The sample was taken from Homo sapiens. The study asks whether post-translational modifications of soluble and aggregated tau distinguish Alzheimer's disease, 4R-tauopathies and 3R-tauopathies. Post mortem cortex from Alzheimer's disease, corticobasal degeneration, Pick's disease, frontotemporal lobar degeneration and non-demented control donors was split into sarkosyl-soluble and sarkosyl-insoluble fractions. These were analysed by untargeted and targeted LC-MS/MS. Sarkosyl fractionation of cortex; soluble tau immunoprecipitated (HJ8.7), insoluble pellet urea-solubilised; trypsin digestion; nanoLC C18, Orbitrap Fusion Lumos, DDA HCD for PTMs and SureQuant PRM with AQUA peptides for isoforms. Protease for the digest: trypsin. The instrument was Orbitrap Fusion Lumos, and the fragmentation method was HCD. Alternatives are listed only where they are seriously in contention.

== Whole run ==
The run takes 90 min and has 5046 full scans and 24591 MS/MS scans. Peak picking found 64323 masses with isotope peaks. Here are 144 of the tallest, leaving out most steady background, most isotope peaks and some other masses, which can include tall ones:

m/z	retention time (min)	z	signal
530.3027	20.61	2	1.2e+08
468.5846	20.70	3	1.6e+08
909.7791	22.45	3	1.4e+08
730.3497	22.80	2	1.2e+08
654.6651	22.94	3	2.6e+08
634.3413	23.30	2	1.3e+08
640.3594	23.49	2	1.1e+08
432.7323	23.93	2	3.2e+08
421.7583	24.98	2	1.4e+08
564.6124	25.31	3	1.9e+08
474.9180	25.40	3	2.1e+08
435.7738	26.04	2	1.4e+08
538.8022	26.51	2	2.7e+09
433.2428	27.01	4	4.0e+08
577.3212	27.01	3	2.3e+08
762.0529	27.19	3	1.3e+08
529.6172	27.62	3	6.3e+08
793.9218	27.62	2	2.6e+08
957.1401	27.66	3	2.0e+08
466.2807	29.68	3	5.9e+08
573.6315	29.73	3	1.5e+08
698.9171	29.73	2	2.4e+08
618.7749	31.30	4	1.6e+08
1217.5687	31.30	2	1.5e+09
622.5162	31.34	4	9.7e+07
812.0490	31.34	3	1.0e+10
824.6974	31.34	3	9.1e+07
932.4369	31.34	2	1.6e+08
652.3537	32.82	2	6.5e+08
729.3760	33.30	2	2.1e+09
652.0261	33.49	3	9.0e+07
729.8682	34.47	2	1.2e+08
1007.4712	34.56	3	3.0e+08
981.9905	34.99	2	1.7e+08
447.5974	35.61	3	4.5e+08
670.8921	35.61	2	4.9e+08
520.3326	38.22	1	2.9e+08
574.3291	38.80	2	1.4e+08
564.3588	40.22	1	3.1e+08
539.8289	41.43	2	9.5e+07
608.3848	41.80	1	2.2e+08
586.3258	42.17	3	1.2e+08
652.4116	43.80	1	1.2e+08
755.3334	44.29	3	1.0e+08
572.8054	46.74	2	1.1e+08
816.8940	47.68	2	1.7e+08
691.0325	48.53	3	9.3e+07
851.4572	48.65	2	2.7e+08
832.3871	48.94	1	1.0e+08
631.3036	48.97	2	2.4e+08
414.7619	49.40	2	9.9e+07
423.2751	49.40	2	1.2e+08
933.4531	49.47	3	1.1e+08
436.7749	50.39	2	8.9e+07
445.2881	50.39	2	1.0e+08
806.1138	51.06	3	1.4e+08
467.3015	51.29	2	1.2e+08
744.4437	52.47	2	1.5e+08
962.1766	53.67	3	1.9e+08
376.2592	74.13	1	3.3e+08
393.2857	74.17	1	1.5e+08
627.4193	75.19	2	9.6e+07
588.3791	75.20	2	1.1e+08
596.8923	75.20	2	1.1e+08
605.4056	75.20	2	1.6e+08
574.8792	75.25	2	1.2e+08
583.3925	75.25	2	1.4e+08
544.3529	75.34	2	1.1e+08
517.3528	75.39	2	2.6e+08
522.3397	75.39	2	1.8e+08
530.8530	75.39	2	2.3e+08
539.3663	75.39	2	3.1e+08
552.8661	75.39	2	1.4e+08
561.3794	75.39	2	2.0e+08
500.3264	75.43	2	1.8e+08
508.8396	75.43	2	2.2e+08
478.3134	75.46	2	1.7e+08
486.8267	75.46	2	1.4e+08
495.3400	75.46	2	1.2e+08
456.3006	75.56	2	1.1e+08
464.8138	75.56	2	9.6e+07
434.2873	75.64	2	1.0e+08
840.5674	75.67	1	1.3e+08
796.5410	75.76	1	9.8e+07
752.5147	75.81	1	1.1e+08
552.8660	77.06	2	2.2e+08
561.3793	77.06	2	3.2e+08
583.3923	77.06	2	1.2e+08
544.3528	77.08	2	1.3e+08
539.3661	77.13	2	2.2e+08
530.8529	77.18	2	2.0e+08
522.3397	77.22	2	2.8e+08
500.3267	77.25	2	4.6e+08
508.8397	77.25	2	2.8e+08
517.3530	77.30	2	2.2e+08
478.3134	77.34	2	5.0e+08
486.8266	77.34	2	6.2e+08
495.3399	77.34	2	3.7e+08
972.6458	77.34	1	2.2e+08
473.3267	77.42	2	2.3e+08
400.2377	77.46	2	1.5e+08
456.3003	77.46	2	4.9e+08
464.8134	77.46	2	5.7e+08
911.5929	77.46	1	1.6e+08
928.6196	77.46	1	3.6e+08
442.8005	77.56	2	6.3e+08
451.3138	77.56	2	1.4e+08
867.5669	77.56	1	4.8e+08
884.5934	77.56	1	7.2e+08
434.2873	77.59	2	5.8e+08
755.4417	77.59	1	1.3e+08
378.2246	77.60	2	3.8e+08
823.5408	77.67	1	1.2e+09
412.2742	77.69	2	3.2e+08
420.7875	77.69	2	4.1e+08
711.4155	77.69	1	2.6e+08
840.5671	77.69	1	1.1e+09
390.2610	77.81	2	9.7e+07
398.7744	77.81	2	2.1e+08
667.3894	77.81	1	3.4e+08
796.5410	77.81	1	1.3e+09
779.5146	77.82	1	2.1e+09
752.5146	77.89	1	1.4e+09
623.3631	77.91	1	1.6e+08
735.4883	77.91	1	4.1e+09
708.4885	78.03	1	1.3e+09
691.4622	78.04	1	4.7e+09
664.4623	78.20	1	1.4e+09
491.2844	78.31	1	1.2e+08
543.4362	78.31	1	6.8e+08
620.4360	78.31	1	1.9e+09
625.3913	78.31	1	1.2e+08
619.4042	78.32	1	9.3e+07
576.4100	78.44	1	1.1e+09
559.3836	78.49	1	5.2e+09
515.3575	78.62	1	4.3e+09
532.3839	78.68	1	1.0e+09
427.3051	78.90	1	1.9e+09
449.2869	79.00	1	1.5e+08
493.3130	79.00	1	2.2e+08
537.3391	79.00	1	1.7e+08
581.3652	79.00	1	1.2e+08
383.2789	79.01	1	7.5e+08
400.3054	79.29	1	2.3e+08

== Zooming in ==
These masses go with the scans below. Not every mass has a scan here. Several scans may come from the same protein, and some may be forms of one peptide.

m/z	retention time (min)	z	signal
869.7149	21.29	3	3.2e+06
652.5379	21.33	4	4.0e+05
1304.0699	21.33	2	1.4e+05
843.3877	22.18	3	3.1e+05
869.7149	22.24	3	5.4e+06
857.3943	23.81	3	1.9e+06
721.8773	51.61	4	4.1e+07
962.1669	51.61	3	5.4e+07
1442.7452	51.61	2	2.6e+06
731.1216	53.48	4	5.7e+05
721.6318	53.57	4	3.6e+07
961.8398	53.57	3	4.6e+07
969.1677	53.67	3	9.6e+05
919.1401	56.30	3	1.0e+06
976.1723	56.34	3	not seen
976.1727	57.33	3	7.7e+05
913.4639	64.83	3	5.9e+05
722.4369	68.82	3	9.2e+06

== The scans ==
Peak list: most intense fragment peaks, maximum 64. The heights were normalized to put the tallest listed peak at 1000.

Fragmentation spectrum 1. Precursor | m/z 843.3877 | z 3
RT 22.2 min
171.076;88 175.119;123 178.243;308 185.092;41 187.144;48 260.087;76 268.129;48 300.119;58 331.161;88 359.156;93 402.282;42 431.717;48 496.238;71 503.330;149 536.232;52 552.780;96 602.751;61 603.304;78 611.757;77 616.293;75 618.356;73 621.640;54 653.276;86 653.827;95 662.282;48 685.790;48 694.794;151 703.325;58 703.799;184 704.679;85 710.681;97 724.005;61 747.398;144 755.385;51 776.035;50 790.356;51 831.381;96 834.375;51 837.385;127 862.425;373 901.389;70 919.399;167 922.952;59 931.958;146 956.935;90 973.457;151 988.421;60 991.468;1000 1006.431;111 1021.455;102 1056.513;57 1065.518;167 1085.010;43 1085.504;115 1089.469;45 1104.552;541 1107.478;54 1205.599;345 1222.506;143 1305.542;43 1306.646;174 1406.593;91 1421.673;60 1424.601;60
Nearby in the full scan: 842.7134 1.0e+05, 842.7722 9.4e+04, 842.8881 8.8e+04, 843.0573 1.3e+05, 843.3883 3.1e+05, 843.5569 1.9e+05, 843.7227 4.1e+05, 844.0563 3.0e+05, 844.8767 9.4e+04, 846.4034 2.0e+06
Annotated peaks: 991.468 is y8, 1104.552 is y9, 862.425 is y7, 1205.599 is y10, 703.799 is b14-H2O++, 1306.646 is y11, 919.399 is b9, 973.457 is y8-H2O, 503.330 is y4, 747.398 is y6, 1222.506 is b12, 837.385 is parent-H2O+++, 175.119 is y1, 1085.504 is y19++, 1006.431 is b10, 1021.455 is y18++, 552.780 is y9++, 653.827 is y11++, 359.156 is b4, 1406.593 is b14-H2O, 956.935 is y17++, 331.161 is a4, 653.276 is b13-H2O++, 603.304 is y10++, 611.757 is b12++, 260.087 is b3, 616.293 is b6, 618.356 is y5, 496.238 is y8++, 901.389 is b9-H2O, 602.751 is b12-H2O++, 988.421 is b10-H2O, 1421.673 is y12, 1424.601 is b14, 703.325 is b7, 1107.478 is b11, 790.356 is b8, 776.035 is y21+++, 662.282 is b13++, 431.717 is y7++, 1089.469 is b11-H2O, 1305.542 is b13-H2O, 402.282 is y3
Candidates:
- SDGVKESSESTN(deam)TTIEDEDTKVR 0.99

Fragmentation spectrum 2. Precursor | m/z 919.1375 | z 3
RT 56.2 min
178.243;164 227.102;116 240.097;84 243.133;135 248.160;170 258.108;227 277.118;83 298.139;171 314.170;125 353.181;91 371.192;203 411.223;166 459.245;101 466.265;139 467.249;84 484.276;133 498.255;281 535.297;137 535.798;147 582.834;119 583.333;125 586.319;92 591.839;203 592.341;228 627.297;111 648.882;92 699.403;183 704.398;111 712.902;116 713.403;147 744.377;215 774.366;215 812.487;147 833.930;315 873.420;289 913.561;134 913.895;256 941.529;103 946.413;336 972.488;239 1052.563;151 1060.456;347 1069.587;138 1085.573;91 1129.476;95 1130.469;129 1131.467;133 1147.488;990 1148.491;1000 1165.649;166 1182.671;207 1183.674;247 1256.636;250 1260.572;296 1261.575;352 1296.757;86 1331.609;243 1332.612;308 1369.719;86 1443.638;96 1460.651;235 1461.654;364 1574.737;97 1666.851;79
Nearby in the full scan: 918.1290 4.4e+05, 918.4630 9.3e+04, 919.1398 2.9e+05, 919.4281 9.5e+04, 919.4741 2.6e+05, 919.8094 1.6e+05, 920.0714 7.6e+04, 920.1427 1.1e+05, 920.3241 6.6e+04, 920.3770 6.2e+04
Annotated peaks: 1148.491 is y10 iso1, 1147.488 is y10, 1461.654 is y13 iso1, 1261.575 is y11 iso1, 1060.456 is y9, 946.413 is y8, 1332.612 is y12 iso1, 1260.572 is y11, 498.255 is y4, 1183.674 is b10 iso1, 1331.609 is y12, 1460.651 is y13, 592.341 is b10++ iso1, 258.108 is b2, 774.366 is y6, 1182.671 is b10, 371.192 is b3, 591.839 is b10++, 248.160 is y2, 1165.649 is b10-NH3, 411.223 is y3, 1052.563 is b9-NH3, 535.798 is b9++ iso1, 812.487 is b7, 713.403 is b12++ iso1, 466.265 is b4-H2O, 1069.587 is b9, 535.297 is b9++, 243.133 is int(EI), 484.276 is b4, 1131.467 is y10-NH3 iso1, 1130.469 is y10-NH3, 314.170 is int(IEA), 583.333 is b10-H2O++ iso1, 582.834 is b10-H2O++, 712.902 is b12++, 627.297 is y5, 941.529 is b8, 1129.476 is y10-H2O, 353.181 is b3-H2O, 240.097 is b2-H2O, 467.249 is b4-NH3, 277.118 is int(FE)
Candidates:
- QEIIKVTEQLIEAISNGDFESYTK 0.99

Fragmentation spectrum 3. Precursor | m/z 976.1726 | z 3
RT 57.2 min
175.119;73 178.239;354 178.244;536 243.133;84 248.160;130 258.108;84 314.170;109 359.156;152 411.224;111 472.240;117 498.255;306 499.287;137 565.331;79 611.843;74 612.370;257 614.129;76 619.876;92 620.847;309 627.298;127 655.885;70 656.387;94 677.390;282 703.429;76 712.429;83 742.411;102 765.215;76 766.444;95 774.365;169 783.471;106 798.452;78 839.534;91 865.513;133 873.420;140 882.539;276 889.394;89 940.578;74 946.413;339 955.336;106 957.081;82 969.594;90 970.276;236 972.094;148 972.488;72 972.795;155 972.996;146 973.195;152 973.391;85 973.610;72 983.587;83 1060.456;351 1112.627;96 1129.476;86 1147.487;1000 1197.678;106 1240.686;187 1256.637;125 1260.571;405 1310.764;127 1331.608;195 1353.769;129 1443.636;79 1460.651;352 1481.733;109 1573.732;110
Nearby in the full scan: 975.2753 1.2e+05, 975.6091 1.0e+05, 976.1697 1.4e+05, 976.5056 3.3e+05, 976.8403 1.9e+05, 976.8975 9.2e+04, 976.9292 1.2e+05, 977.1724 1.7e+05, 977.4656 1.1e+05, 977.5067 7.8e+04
Against scan 2, this peptide measures about 171.11 Da heavier. Shared peaks include that scan's y5, y6, y8, y9, y10, y11, y12 and y13. Moved by the same mass, divided by the ion's charge: that scan's b7 to 983.587 (b8 here), b8 to 1112.627 (b9 here), b9 to 1240.686 (b10 here), b9++ to 620.847 (b10++ here), b10 to 1353.769 (b11 here).
Annotated peaks: 1147.487 is y10, 1260.571 is y11, 1460.651 is y13, 1060.456 is y9, 946.413 is y8, 620.847 is b10++, 498.255 is y4, 677.390 is b11++, 882.539 is b7, 612.370 is b5, 1331.608 is y12, 1240.686 is b10, 774.365 is y6, 359.156 is int(TEQ), 499.287 is b4, 865.513 is b7-NH3, 248.160 is y2, 1353.769 is b11, 627.298 is y5, 472.240 is int(TEQL), 411.224 is y3, 1573.732 is y14, 314.170 is int(IEA), 783.471 is b6, 1112.627 is b9, 766.444 is b6-NH3, 889.394 is y7, 1129.476 is y10-H2O, 258.108 is int(QE), 243.133 is int(EI), 983.587 is b8, 1443.636 is y13-NH3, 798.452 is b13++, 611.843 is b10-H2O++
Candidates:
- KQEIIK(carb)VTEQLIEAISNGDFESYTK 0.90

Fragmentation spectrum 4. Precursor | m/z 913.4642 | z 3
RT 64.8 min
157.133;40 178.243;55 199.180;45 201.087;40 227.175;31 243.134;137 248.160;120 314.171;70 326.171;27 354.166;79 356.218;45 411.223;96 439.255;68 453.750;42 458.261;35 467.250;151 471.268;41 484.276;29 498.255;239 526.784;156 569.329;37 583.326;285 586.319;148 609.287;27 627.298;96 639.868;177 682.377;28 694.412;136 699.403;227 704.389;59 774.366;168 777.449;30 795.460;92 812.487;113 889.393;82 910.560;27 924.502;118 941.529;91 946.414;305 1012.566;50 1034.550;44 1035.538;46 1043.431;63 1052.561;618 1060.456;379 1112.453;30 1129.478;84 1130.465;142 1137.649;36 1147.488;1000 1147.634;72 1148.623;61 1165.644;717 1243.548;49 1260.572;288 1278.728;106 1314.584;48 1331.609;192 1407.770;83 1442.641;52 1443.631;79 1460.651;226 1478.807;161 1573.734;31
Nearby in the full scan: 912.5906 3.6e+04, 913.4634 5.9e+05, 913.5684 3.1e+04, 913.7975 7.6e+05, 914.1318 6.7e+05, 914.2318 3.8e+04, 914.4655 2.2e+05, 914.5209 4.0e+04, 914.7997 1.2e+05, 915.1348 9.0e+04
Compared with scan 2, this peptide measures about 17.02 Da lighter. Recurring here: scan 2's y5, y6, y8, y9, y10, y11, y12 and y13. Shifted by that mass: scan 2's b3 to 354.166, b4 to 467.250, b7 to 795.460, b8 to 924.502, b9 to 1052.561.
Annotated peaks: 1147.488 is y10, 1165.644 is b10, 1052.561 is b9, 1060.456 is y9, 946.414 is y8, 1260.572 is y11, 583.326 is b10++, 498.255 is y4, 1460.651 is y13, 1331.609 is y12, 639.868 is b11++, 774.366 is y6, 1478.807 is b13, 526.784 is b9++, 467.250 is b4, 1130.465 is y10-NH3, 243.134 is int(EI), 694.412 is b6, 248.160 is y2, 924.502 is b8, 1278.728 is b11, 411.223 is y3, 627.298 is y5, 795.460 is b7, 1129.478 is y10-H2O, 1407.770 is b12, 889.393 is y7, 1443.631 is y13-NH3, 354.166 is b3, 1147.634 is b10-H2O, 314.171 is int(IEA), 439.255 is a4, 1043.431 is y9-NH3, 1148.623 is b10-NH3, 704.389 is b12++, 1442.641 is y13-H2O, 1243.548 is y11-NH3, 1314.584 is y12-NH3, 1035.538 is b9-NH3, 199.180 is int(II-CO), 356.218 is int(EII), 1034.550 is b9-H2O, 453.750 is b8-H2O++, 201.087 is int(EA), 1137.649 is a10, 458.261 is int(KVTE), 1573.734 is y14, 227.175 is int(II), 777.449 is b7-H2O, 484.276 is int(EQLI), 609.287 is y5-H2O, 326.171 is a3
Candidates:
- (pyro)-QEIIKVTEQLIEAISNGDFESYTK 0.99

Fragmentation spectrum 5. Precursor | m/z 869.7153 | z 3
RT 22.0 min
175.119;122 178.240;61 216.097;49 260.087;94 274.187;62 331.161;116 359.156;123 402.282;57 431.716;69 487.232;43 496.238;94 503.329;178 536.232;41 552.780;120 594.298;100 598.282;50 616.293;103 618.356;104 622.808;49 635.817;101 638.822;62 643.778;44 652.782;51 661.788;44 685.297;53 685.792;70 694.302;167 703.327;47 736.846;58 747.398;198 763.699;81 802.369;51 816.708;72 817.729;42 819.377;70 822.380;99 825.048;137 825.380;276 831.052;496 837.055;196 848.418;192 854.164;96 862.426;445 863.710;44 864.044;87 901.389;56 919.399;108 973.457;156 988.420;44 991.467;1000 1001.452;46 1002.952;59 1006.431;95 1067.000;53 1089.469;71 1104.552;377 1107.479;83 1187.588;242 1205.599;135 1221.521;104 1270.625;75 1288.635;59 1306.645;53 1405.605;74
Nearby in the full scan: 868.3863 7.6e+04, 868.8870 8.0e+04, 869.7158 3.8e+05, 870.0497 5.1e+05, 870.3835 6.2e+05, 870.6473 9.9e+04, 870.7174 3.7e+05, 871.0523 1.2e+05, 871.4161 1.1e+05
Annotated peaks: 991.467 is y8, 862.426 is y7, 1104.552 is y9, 1187.588 is y10-H3PO4, 747.398 is y6, 837.055 is parent-H3PO4+++, 503.329 is y4, 973.457 is y8-H2O, 359.156 is b4, 175.119 is y1, 552.780 is y9++, 331.161 is a4, 919.399 is b9, 618.356 is y5, 1221.521 is b12, 616.293 is b6, 594.298 is y10-H3PO4++, 1006.431 is b10, 496.238 is y8++, 260.087 is b3, 864.044 is parent-NH3+++, 1107.479 is b11, 1405.605 is b14-H3PO4, 1089.469 is b11-H2O, 685.792 is y11-NH3++ iso1, 431.716 is y7++, 274.187 is y2, 1288.635 is y11-H3PO4, 402.282 is y3, 901.389 is b9-H2O, 685.297 is y11-NH3++, 652.782 is b13-H2O++, 598.282 is b6-H2O, 216.097 is int(TN), 703.327 is b7, 988.420 is b10-H2O, 863.710 is parent-H2O+++, 661.788 is b13++, 487.232 is y8-H2O++
Candidates:
- SDGVKESSESTNTT(ph)IEDEDTKVR 0.35
- SDGVKESSESTNT(ph)TIEDEDTKVR 0.35
- SDGVKESSEST(ph)NTTIEDEDTKVR 0.15
- SDGVKESSES(ph)TNTTIEDEDTKVR 0.10

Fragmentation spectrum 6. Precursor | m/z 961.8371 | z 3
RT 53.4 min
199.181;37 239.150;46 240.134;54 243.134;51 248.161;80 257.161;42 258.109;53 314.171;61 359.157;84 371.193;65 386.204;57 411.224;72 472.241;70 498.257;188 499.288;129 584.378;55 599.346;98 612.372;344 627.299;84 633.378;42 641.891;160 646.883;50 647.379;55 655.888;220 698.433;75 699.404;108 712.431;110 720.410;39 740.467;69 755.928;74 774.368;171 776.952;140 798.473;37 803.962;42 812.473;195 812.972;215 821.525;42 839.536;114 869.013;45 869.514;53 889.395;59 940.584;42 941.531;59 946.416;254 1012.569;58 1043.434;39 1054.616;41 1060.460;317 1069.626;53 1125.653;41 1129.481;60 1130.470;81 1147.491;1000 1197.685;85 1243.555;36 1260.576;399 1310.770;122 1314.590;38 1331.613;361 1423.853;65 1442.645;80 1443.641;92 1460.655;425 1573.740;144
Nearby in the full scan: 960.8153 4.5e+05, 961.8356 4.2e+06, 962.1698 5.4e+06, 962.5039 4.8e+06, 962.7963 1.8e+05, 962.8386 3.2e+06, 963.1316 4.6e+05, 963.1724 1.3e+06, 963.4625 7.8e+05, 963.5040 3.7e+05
Against scan 3, the neutral mass is about 43.01 Da lighter. Shared peaks include that scan's y7, y8, y9, y10, y11, y12, y13 and y14. Moved by the same mass: that scan's b6 to 740.467, b7 to 839.536, b8 to 940.584, b9 to 1069.626, b10 to 1197.685.
Annotated peaks: 1147.491 is y10, 1460.655 is y13, 1260.576 is y11, 1331.613 is y12, 612.372 is b5, 1060.460 is y9, 946.416 is y8, 655.888 is b11++, 812.972 is b14++ iso1, 812.473 is b14++, 498.257 is y4, 774.368 is y6, 1573.740 is y14, 776.952 is b13++, 499.288 is b4, 1310.770 is b11, 839.536 is b7, 712.431 is b12++, 599.346 is b10++, 1443.641 is y13-NH3, 1197.685 is b10, 627.299 is y5, 359.157 is int(TEQ), 1130.470 is y10-NH3, 248.161 is y2, 1442.645 is y13-H2O, 411.224 is y3, 472.241 is int(TEQL), 740.467 is b6, 1423.853 is b12, 371.193 is int(QEI), 314.171 is int(IEA), 1129.481 is y10-H2O, 889.395 is y7, 386.204 is b3, 584.378 is a5, 647.379 is b11-NH3++, 240.134 is b2-NH3, 258.109 is int(QE), 869.514 is b15++ iso1, 1069.626 is b9, 243.134 is int(EI), 646.883 is b11-H2O++, 239.150 is b2-H2O, 869.013 is b15++, 803.962 is b14-NH3++, 940.584 is b8, 257.161 is b2, 821.525 is b7-H2O, 1043.434 is y9-NH3, 1314.590 is y12-NH3, 1243.555 is y11-NH3
Candidates:
- KQEIIKVTEQLIEAISNGDFESYTK 0.99

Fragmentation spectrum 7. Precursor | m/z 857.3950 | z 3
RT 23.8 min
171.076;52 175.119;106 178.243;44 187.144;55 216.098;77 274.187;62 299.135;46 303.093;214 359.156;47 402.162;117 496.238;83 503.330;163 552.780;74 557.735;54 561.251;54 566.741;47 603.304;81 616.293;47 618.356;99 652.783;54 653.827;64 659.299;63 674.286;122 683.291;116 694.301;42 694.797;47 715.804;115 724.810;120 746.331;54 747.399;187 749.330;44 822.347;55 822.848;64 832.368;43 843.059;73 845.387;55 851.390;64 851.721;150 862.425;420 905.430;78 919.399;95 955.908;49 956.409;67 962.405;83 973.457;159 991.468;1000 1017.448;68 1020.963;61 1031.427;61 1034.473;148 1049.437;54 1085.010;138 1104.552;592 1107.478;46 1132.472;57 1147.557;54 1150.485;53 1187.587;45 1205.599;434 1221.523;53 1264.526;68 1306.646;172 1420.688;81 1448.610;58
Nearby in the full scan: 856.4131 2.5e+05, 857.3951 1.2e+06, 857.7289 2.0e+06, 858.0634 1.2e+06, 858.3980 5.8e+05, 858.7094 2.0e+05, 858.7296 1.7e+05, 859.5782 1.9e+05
Relative to scan 1, this peptide measures about 42.02 Da heavier. Recurring here: that scan's y8, y8++, y9, y9++, y10, y10++, y11 and y11++. Moved by the same mass, divided by the ion's charge: scan 1's b12 to 1264.526, b13++ to 683.291.
Annotated peaks: 991.468 is y8, 1104.552 is y9, 1205.599 is y10, 862.425 is y7, 303.093 is b3, 747.399 is y6, 1306.646 is y11, 503.330 is y4, 973.457 is y8-H2O, 851.721 is parent-NH3+++, 1085.010 is y19++, 674.286 is b13-H2O++, 724.810 is b14-H2O++, 402.162 is b4, 683.291 is b13++, 175.119 is y1, 618.356 is y5, 962.405 is b9, 496.238 is y8++, 1420.688 is y12, 603.304 is y10++, 216.098 is int(TN), 552.780 is y9++, 1264.526 is b12, 851.390 is parent-H2O+++, 653.827 is y11++, 659.299 is b6, 274.187 is y2, 1031.427 is b10-H2O, 1020.963 is y18++, 1448.610 is b14-H2O, 1132.472 is b11-H2O, 746.331 is b7, 1049.437 is b10, 1150.485 is b11, 566.741 is b11-H2O++, 1187.587 is y10-H2O
Candidates:
- (carb)-SDGVKESSESTNTTIEDEDTKVR 0.90

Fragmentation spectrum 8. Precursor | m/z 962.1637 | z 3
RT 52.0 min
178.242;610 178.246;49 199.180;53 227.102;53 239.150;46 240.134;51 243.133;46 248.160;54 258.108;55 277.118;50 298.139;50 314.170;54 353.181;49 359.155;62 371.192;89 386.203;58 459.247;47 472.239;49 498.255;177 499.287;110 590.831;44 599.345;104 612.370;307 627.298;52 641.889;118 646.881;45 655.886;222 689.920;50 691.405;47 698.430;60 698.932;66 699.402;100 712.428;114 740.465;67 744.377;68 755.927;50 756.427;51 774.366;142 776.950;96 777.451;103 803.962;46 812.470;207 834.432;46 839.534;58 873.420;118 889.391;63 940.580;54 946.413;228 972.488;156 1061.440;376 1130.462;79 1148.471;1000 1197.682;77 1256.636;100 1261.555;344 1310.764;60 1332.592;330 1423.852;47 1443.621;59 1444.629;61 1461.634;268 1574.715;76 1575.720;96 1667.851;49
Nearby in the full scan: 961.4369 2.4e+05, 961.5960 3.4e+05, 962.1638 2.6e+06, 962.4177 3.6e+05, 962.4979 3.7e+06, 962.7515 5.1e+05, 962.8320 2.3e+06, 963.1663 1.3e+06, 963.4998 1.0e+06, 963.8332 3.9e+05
Compared with scan 6, this peptide measures about 0.98 Da heavier. Recurring here: scan 6's b13++, b14++, y2, y4, y5, y6, y7 and y8. Shifted by that mass: that scan's y9 to 1061.440, y10 to 1148.471, y11 to 1261.555, y12 to 1332.592, y13 to 1461.634.
Annotated peaks: 1148.471 is y10, 1061.440 is y9, 1261.555 is y11, 1332.592 is y12, 612.370 is b5, 1461.634 is y13, 946.413 is y8, 655.886 is b11++, 812.470 is b14++, 498.255 is y4, 774.366 is y6, 712.428 is b12++, 499.287 is b4, 599.345 is b10++, 777.451 is b13++ iso1, 1575.720 is y14 iso1, 776.950 is b13++, 371.192 is int(QEI), 1130.462 is y10-H2O, 1197.682 is b10, 1574.715 is y14, 740.465 is b6, 889.391 is y7, 359.155 is int(TEQ), 1444.629 is y13-H2O iso1, 1310.764 is b11, 1443.621 is y13-H2O, 839.534 is b7, 386.203 is b3, 258.108 is int(QE), 248.160 is y2, 940.580 is b8, 314.170 is int(IEA), 627.298 is y5, 240.134 is b2-NH3, 277.118 is int(FE), 353.181 is int(QEI-H2O), 472.239 is int(TEQL), 1423.852 is b12, 803.962 is b14-NH3++, 239.150 is b2-H2O, 243.133 is int(EI), 646.881 is b11-H2O++, 590.831 is b10-NH3++
Candidates:
- KQEIIKVTEQLIEAISN(deam)GDFESYTK 0.99

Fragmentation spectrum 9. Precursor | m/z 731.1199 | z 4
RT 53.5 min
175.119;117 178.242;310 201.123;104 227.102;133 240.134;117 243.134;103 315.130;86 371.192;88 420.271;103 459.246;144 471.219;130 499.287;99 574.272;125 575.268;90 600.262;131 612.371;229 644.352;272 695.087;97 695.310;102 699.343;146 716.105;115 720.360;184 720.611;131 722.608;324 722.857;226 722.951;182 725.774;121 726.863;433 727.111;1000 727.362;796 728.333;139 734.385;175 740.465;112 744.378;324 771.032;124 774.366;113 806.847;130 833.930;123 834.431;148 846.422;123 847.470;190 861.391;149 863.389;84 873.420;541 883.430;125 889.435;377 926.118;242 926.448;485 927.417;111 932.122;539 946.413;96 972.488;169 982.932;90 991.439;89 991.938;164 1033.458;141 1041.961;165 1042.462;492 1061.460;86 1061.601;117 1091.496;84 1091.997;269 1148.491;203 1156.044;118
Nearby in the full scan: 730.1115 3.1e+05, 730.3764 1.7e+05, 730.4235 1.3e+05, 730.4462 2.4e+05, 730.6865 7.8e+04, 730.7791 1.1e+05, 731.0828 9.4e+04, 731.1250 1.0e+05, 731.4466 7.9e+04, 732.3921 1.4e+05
Annotated peaks: 727.111 is parent-NH3++++ iso1, 727.362 is parent-NH3++++ iso2, 726.863 is parent-NH3++++, 612.371 is b5, 1041.961 is y18++, 991.938 is y17++ iso1, 1033.458 is y18-NH3++, 240.134 is b2-NH3, 774.366 is y6, 740.465 is b6, 420.271 is b7++, 499.287 is b4, 946.413 is y8, 982.932 is y17-NH3++, 991.439 is y17++, 1091.496 is y19++
Candidates:
- KQEIIKVTEQLIEAISNGDFESYTK with a potassium ion in place of a proton (+37.956 Da); the site is not settled 0.40
- another sequence or form 0.60

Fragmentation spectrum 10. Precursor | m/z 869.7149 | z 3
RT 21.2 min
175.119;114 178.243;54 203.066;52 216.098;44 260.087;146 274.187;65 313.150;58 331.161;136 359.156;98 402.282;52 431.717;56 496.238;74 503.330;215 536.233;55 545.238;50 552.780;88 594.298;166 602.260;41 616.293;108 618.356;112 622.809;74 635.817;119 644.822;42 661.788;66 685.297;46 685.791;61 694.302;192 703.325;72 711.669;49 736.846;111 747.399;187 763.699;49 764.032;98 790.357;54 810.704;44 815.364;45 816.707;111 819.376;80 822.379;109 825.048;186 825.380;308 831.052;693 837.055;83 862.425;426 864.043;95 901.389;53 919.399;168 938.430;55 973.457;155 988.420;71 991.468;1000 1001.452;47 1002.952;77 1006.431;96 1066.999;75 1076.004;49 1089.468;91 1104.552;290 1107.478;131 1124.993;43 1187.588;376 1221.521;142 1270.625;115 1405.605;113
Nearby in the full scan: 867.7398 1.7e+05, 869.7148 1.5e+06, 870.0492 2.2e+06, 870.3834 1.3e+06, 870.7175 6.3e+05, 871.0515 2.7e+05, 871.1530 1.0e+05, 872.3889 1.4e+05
Compared with scan 7, this peptide measures about 36.96 Da heavier. Recurring here: scan 7's y4, y5, y6, y7, y8, y8++, y9 and y9++.
Annotated peaks: 991.468 is y8, 862.425 is y7, 1187.588 is y10-H3PO4, 1104.552 is y9, 503.330 is y4, 747.399 is y6, 919.399 is b9, 594.298 is y10-H3PO4++, 973.457 is y8-H2O, 260.087 is b3, 1221.521 is b12, 331.161 is a4, 1107.478 is b11, 175.119 is y1, 1405.605 is b14-H3PO4, 618.356 is y5, 616.293 is b6, 359.156 is b4, 1006.431 is b10, 864.043 is parent-NH3+++, 1089.468 is b11-H2O, 552.780 is y9++, 837.055 is parent-H3PO4+++, 496.238 is y8++, 703.325 is b7, 988.420 is b10-H2O, 661.788 is b13++, 274.187 is y2, 431.717 is y7++, 790.357 is b8, 901.389 is b9-H2O, 203.066 is b2, 402.282 is y3, 545.238 is b11-H2O++, 1076.004 is y19-H3PO4++, 685.297 is y11-NH3++, 216.098 is int(TN), 1124.993 is y19++, 644.822 is y11-H3PO4++, 602.260 is b12-H2O++
Candidates:
- SDGVKESSESTNTT(ph)IEDEDTKVR 0.95

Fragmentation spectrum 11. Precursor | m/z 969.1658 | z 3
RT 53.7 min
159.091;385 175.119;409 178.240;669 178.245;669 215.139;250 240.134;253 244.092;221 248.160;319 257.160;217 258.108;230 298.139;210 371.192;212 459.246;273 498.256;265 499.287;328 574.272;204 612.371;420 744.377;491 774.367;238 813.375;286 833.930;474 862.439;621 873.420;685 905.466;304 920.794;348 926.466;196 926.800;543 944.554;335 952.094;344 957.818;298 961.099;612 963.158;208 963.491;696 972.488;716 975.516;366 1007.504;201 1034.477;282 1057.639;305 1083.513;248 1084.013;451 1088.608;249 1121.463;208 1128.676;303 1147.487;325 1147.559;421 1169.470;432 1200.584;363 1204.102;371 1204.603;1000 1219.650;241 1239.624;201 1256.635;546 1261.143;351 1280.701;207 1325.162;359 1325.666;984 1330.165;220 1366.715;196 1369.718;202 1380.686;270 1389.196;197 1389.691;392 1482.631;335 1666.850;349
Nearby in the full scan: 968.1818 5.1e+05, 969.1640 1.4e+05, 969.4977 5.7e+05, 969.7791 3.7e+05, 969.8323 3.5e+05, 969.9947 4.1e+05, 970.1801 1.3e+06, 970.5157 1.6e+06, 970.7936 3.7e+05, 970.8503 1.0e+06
Annotated peaks: 1204.603 is y21++ iso1, 1325.666 is y23++ iso1, 963.491 is parent-NH3+++, 926.800 is y24+++ iso1, 1084.013 is y19++ iso1, 1147.559 is y20++, 612.371 is b5, 1389.691 is y24++ iso1, 1204.102 is y21++, 1325.162 is y23++, 1482.631 is y13, 499.287 is b4, 1147.487 is y10, 248.160 is y2, 1380.686 is y24-NH3++, 498.256 is y4, 240.134 is b2-NH3, 1083.513 is y19++, 774.367 is y6, 257.160 is b2, 371.192 is int(QEI), 963.158 is parent-H2O+++, 1239.624 is b22-NH3++, 1389.196 is y24++, 926.466 is y24+++
Candidates:
- KQEIIKVTEQLIEAISNGDFESYTK and a sodium ion in place of a proton (+21.982 Da), position not fixed by the fragments 0.40
- another sequence or form 0.60

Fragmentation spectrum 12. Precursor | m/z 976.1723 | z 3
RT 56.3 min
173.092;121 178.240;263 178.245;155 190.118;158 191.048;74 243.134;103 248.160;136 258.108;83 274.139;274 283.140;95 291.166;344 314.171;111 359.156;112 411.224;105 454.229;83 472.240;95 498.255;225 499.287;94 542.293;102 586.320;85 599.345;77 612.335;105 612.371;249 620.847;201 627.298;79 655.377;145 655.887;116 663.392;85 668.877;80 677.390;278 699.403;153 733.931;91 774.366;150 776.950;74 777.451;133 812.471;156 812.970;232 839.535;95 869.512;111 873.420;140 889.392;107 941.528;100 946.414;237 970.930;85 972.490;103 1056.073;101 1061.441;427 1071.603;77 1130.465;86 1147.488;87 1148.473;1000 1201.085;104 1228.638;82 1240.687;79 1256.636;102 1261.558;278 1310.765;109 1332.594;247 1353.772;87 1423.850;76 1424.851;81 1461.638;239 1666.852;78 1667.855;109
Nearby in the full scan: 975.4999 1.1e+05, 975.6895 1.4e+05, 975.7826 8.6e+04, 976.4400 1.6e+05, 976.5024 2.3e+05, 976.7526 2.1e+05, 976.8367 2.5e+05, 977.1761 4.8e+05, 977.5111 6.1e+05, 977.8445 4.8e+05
Annotated peaks: none made
Candidates: unknown

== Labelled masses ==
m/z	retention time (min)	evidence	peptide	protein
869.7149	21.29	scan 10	SDGVKESSESTNTT(ph)IEDEDTKVR	CAMK2A
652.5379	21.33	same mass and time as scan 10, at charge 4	SDGVKESSESTNTT(ph)IEDEDTKVR	CAMK2A
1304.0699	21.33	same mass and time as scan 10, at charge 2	SDGVKESSESTNTT(ph)IEDEDTKVR	CAMK2A
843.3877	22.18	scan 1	SDGVKESSESTN(deam)TTIEDEDTKVR	CAMK2A
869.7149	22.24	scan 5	SDGVKESSESTNTT(ph)IEDEDTKVR (site uncertain)	CAMK2A
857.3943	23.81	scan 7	(carb)-SDGVKESSESTNTTIEDEDTKVR	CAMK2A
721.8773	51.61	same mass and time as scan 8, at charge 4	KQEIIKVTEQLIEAISN(deam)GDFESYTK	CAMK2A
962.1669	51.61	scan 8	KQEIIKVTEQLIEAISN(deam)GDFESYTK	CAMK2A
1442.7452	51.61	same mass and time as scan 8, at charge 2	KQEIIKVTEQLIEAISN(deam)GDFESYTK	CAMK2A
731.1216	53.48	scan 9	KQEIIKVTEQLIEAISNGDFESYTK + a potassium ion in place of a proton (+37.956 Da) (site open) (only a guess)	CAMK2A, if the peptide is right
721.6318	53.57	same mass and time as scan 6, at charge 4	KQEIIKVTEQLIEAISNGDFESYTK	CAMK2A
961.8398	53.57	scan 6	KQEIIKVTEQLIEAISNGDFESYTK	CAMK2A
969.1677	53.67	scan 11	KQEIIKVTEQLIEAISNGDFESYTK with a sodium ion in place of a proton (+21.982 Da); the site is not settled (only a guess)	CAMK2A, if the peptide is right
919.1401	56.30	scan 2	QEIIKVTEQLIEAISNGDFESYTK	CAMK2A
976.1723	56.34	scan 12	unlabelled	-
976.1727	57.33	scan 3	KQEIIK(carb)VTEQLIEAISNGDFESYTK	CAMK2A
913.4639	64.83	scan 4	(pyro)-QEIIKVTEQLIEAISNGDFESYTK	CAMK2A
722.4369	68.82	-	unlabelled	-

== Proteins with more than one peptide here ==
- Scans 1, 2, 3, 4, 5, 6, 7, 8 and 10: 3 peptides of Calcium/calmodulin-dependent protein kinase type II subunit alpha (CAMK2A, Q9UQM7). These scans cover residues 324-371 of its 478 residues. Scans 9 and 11 may belong here too.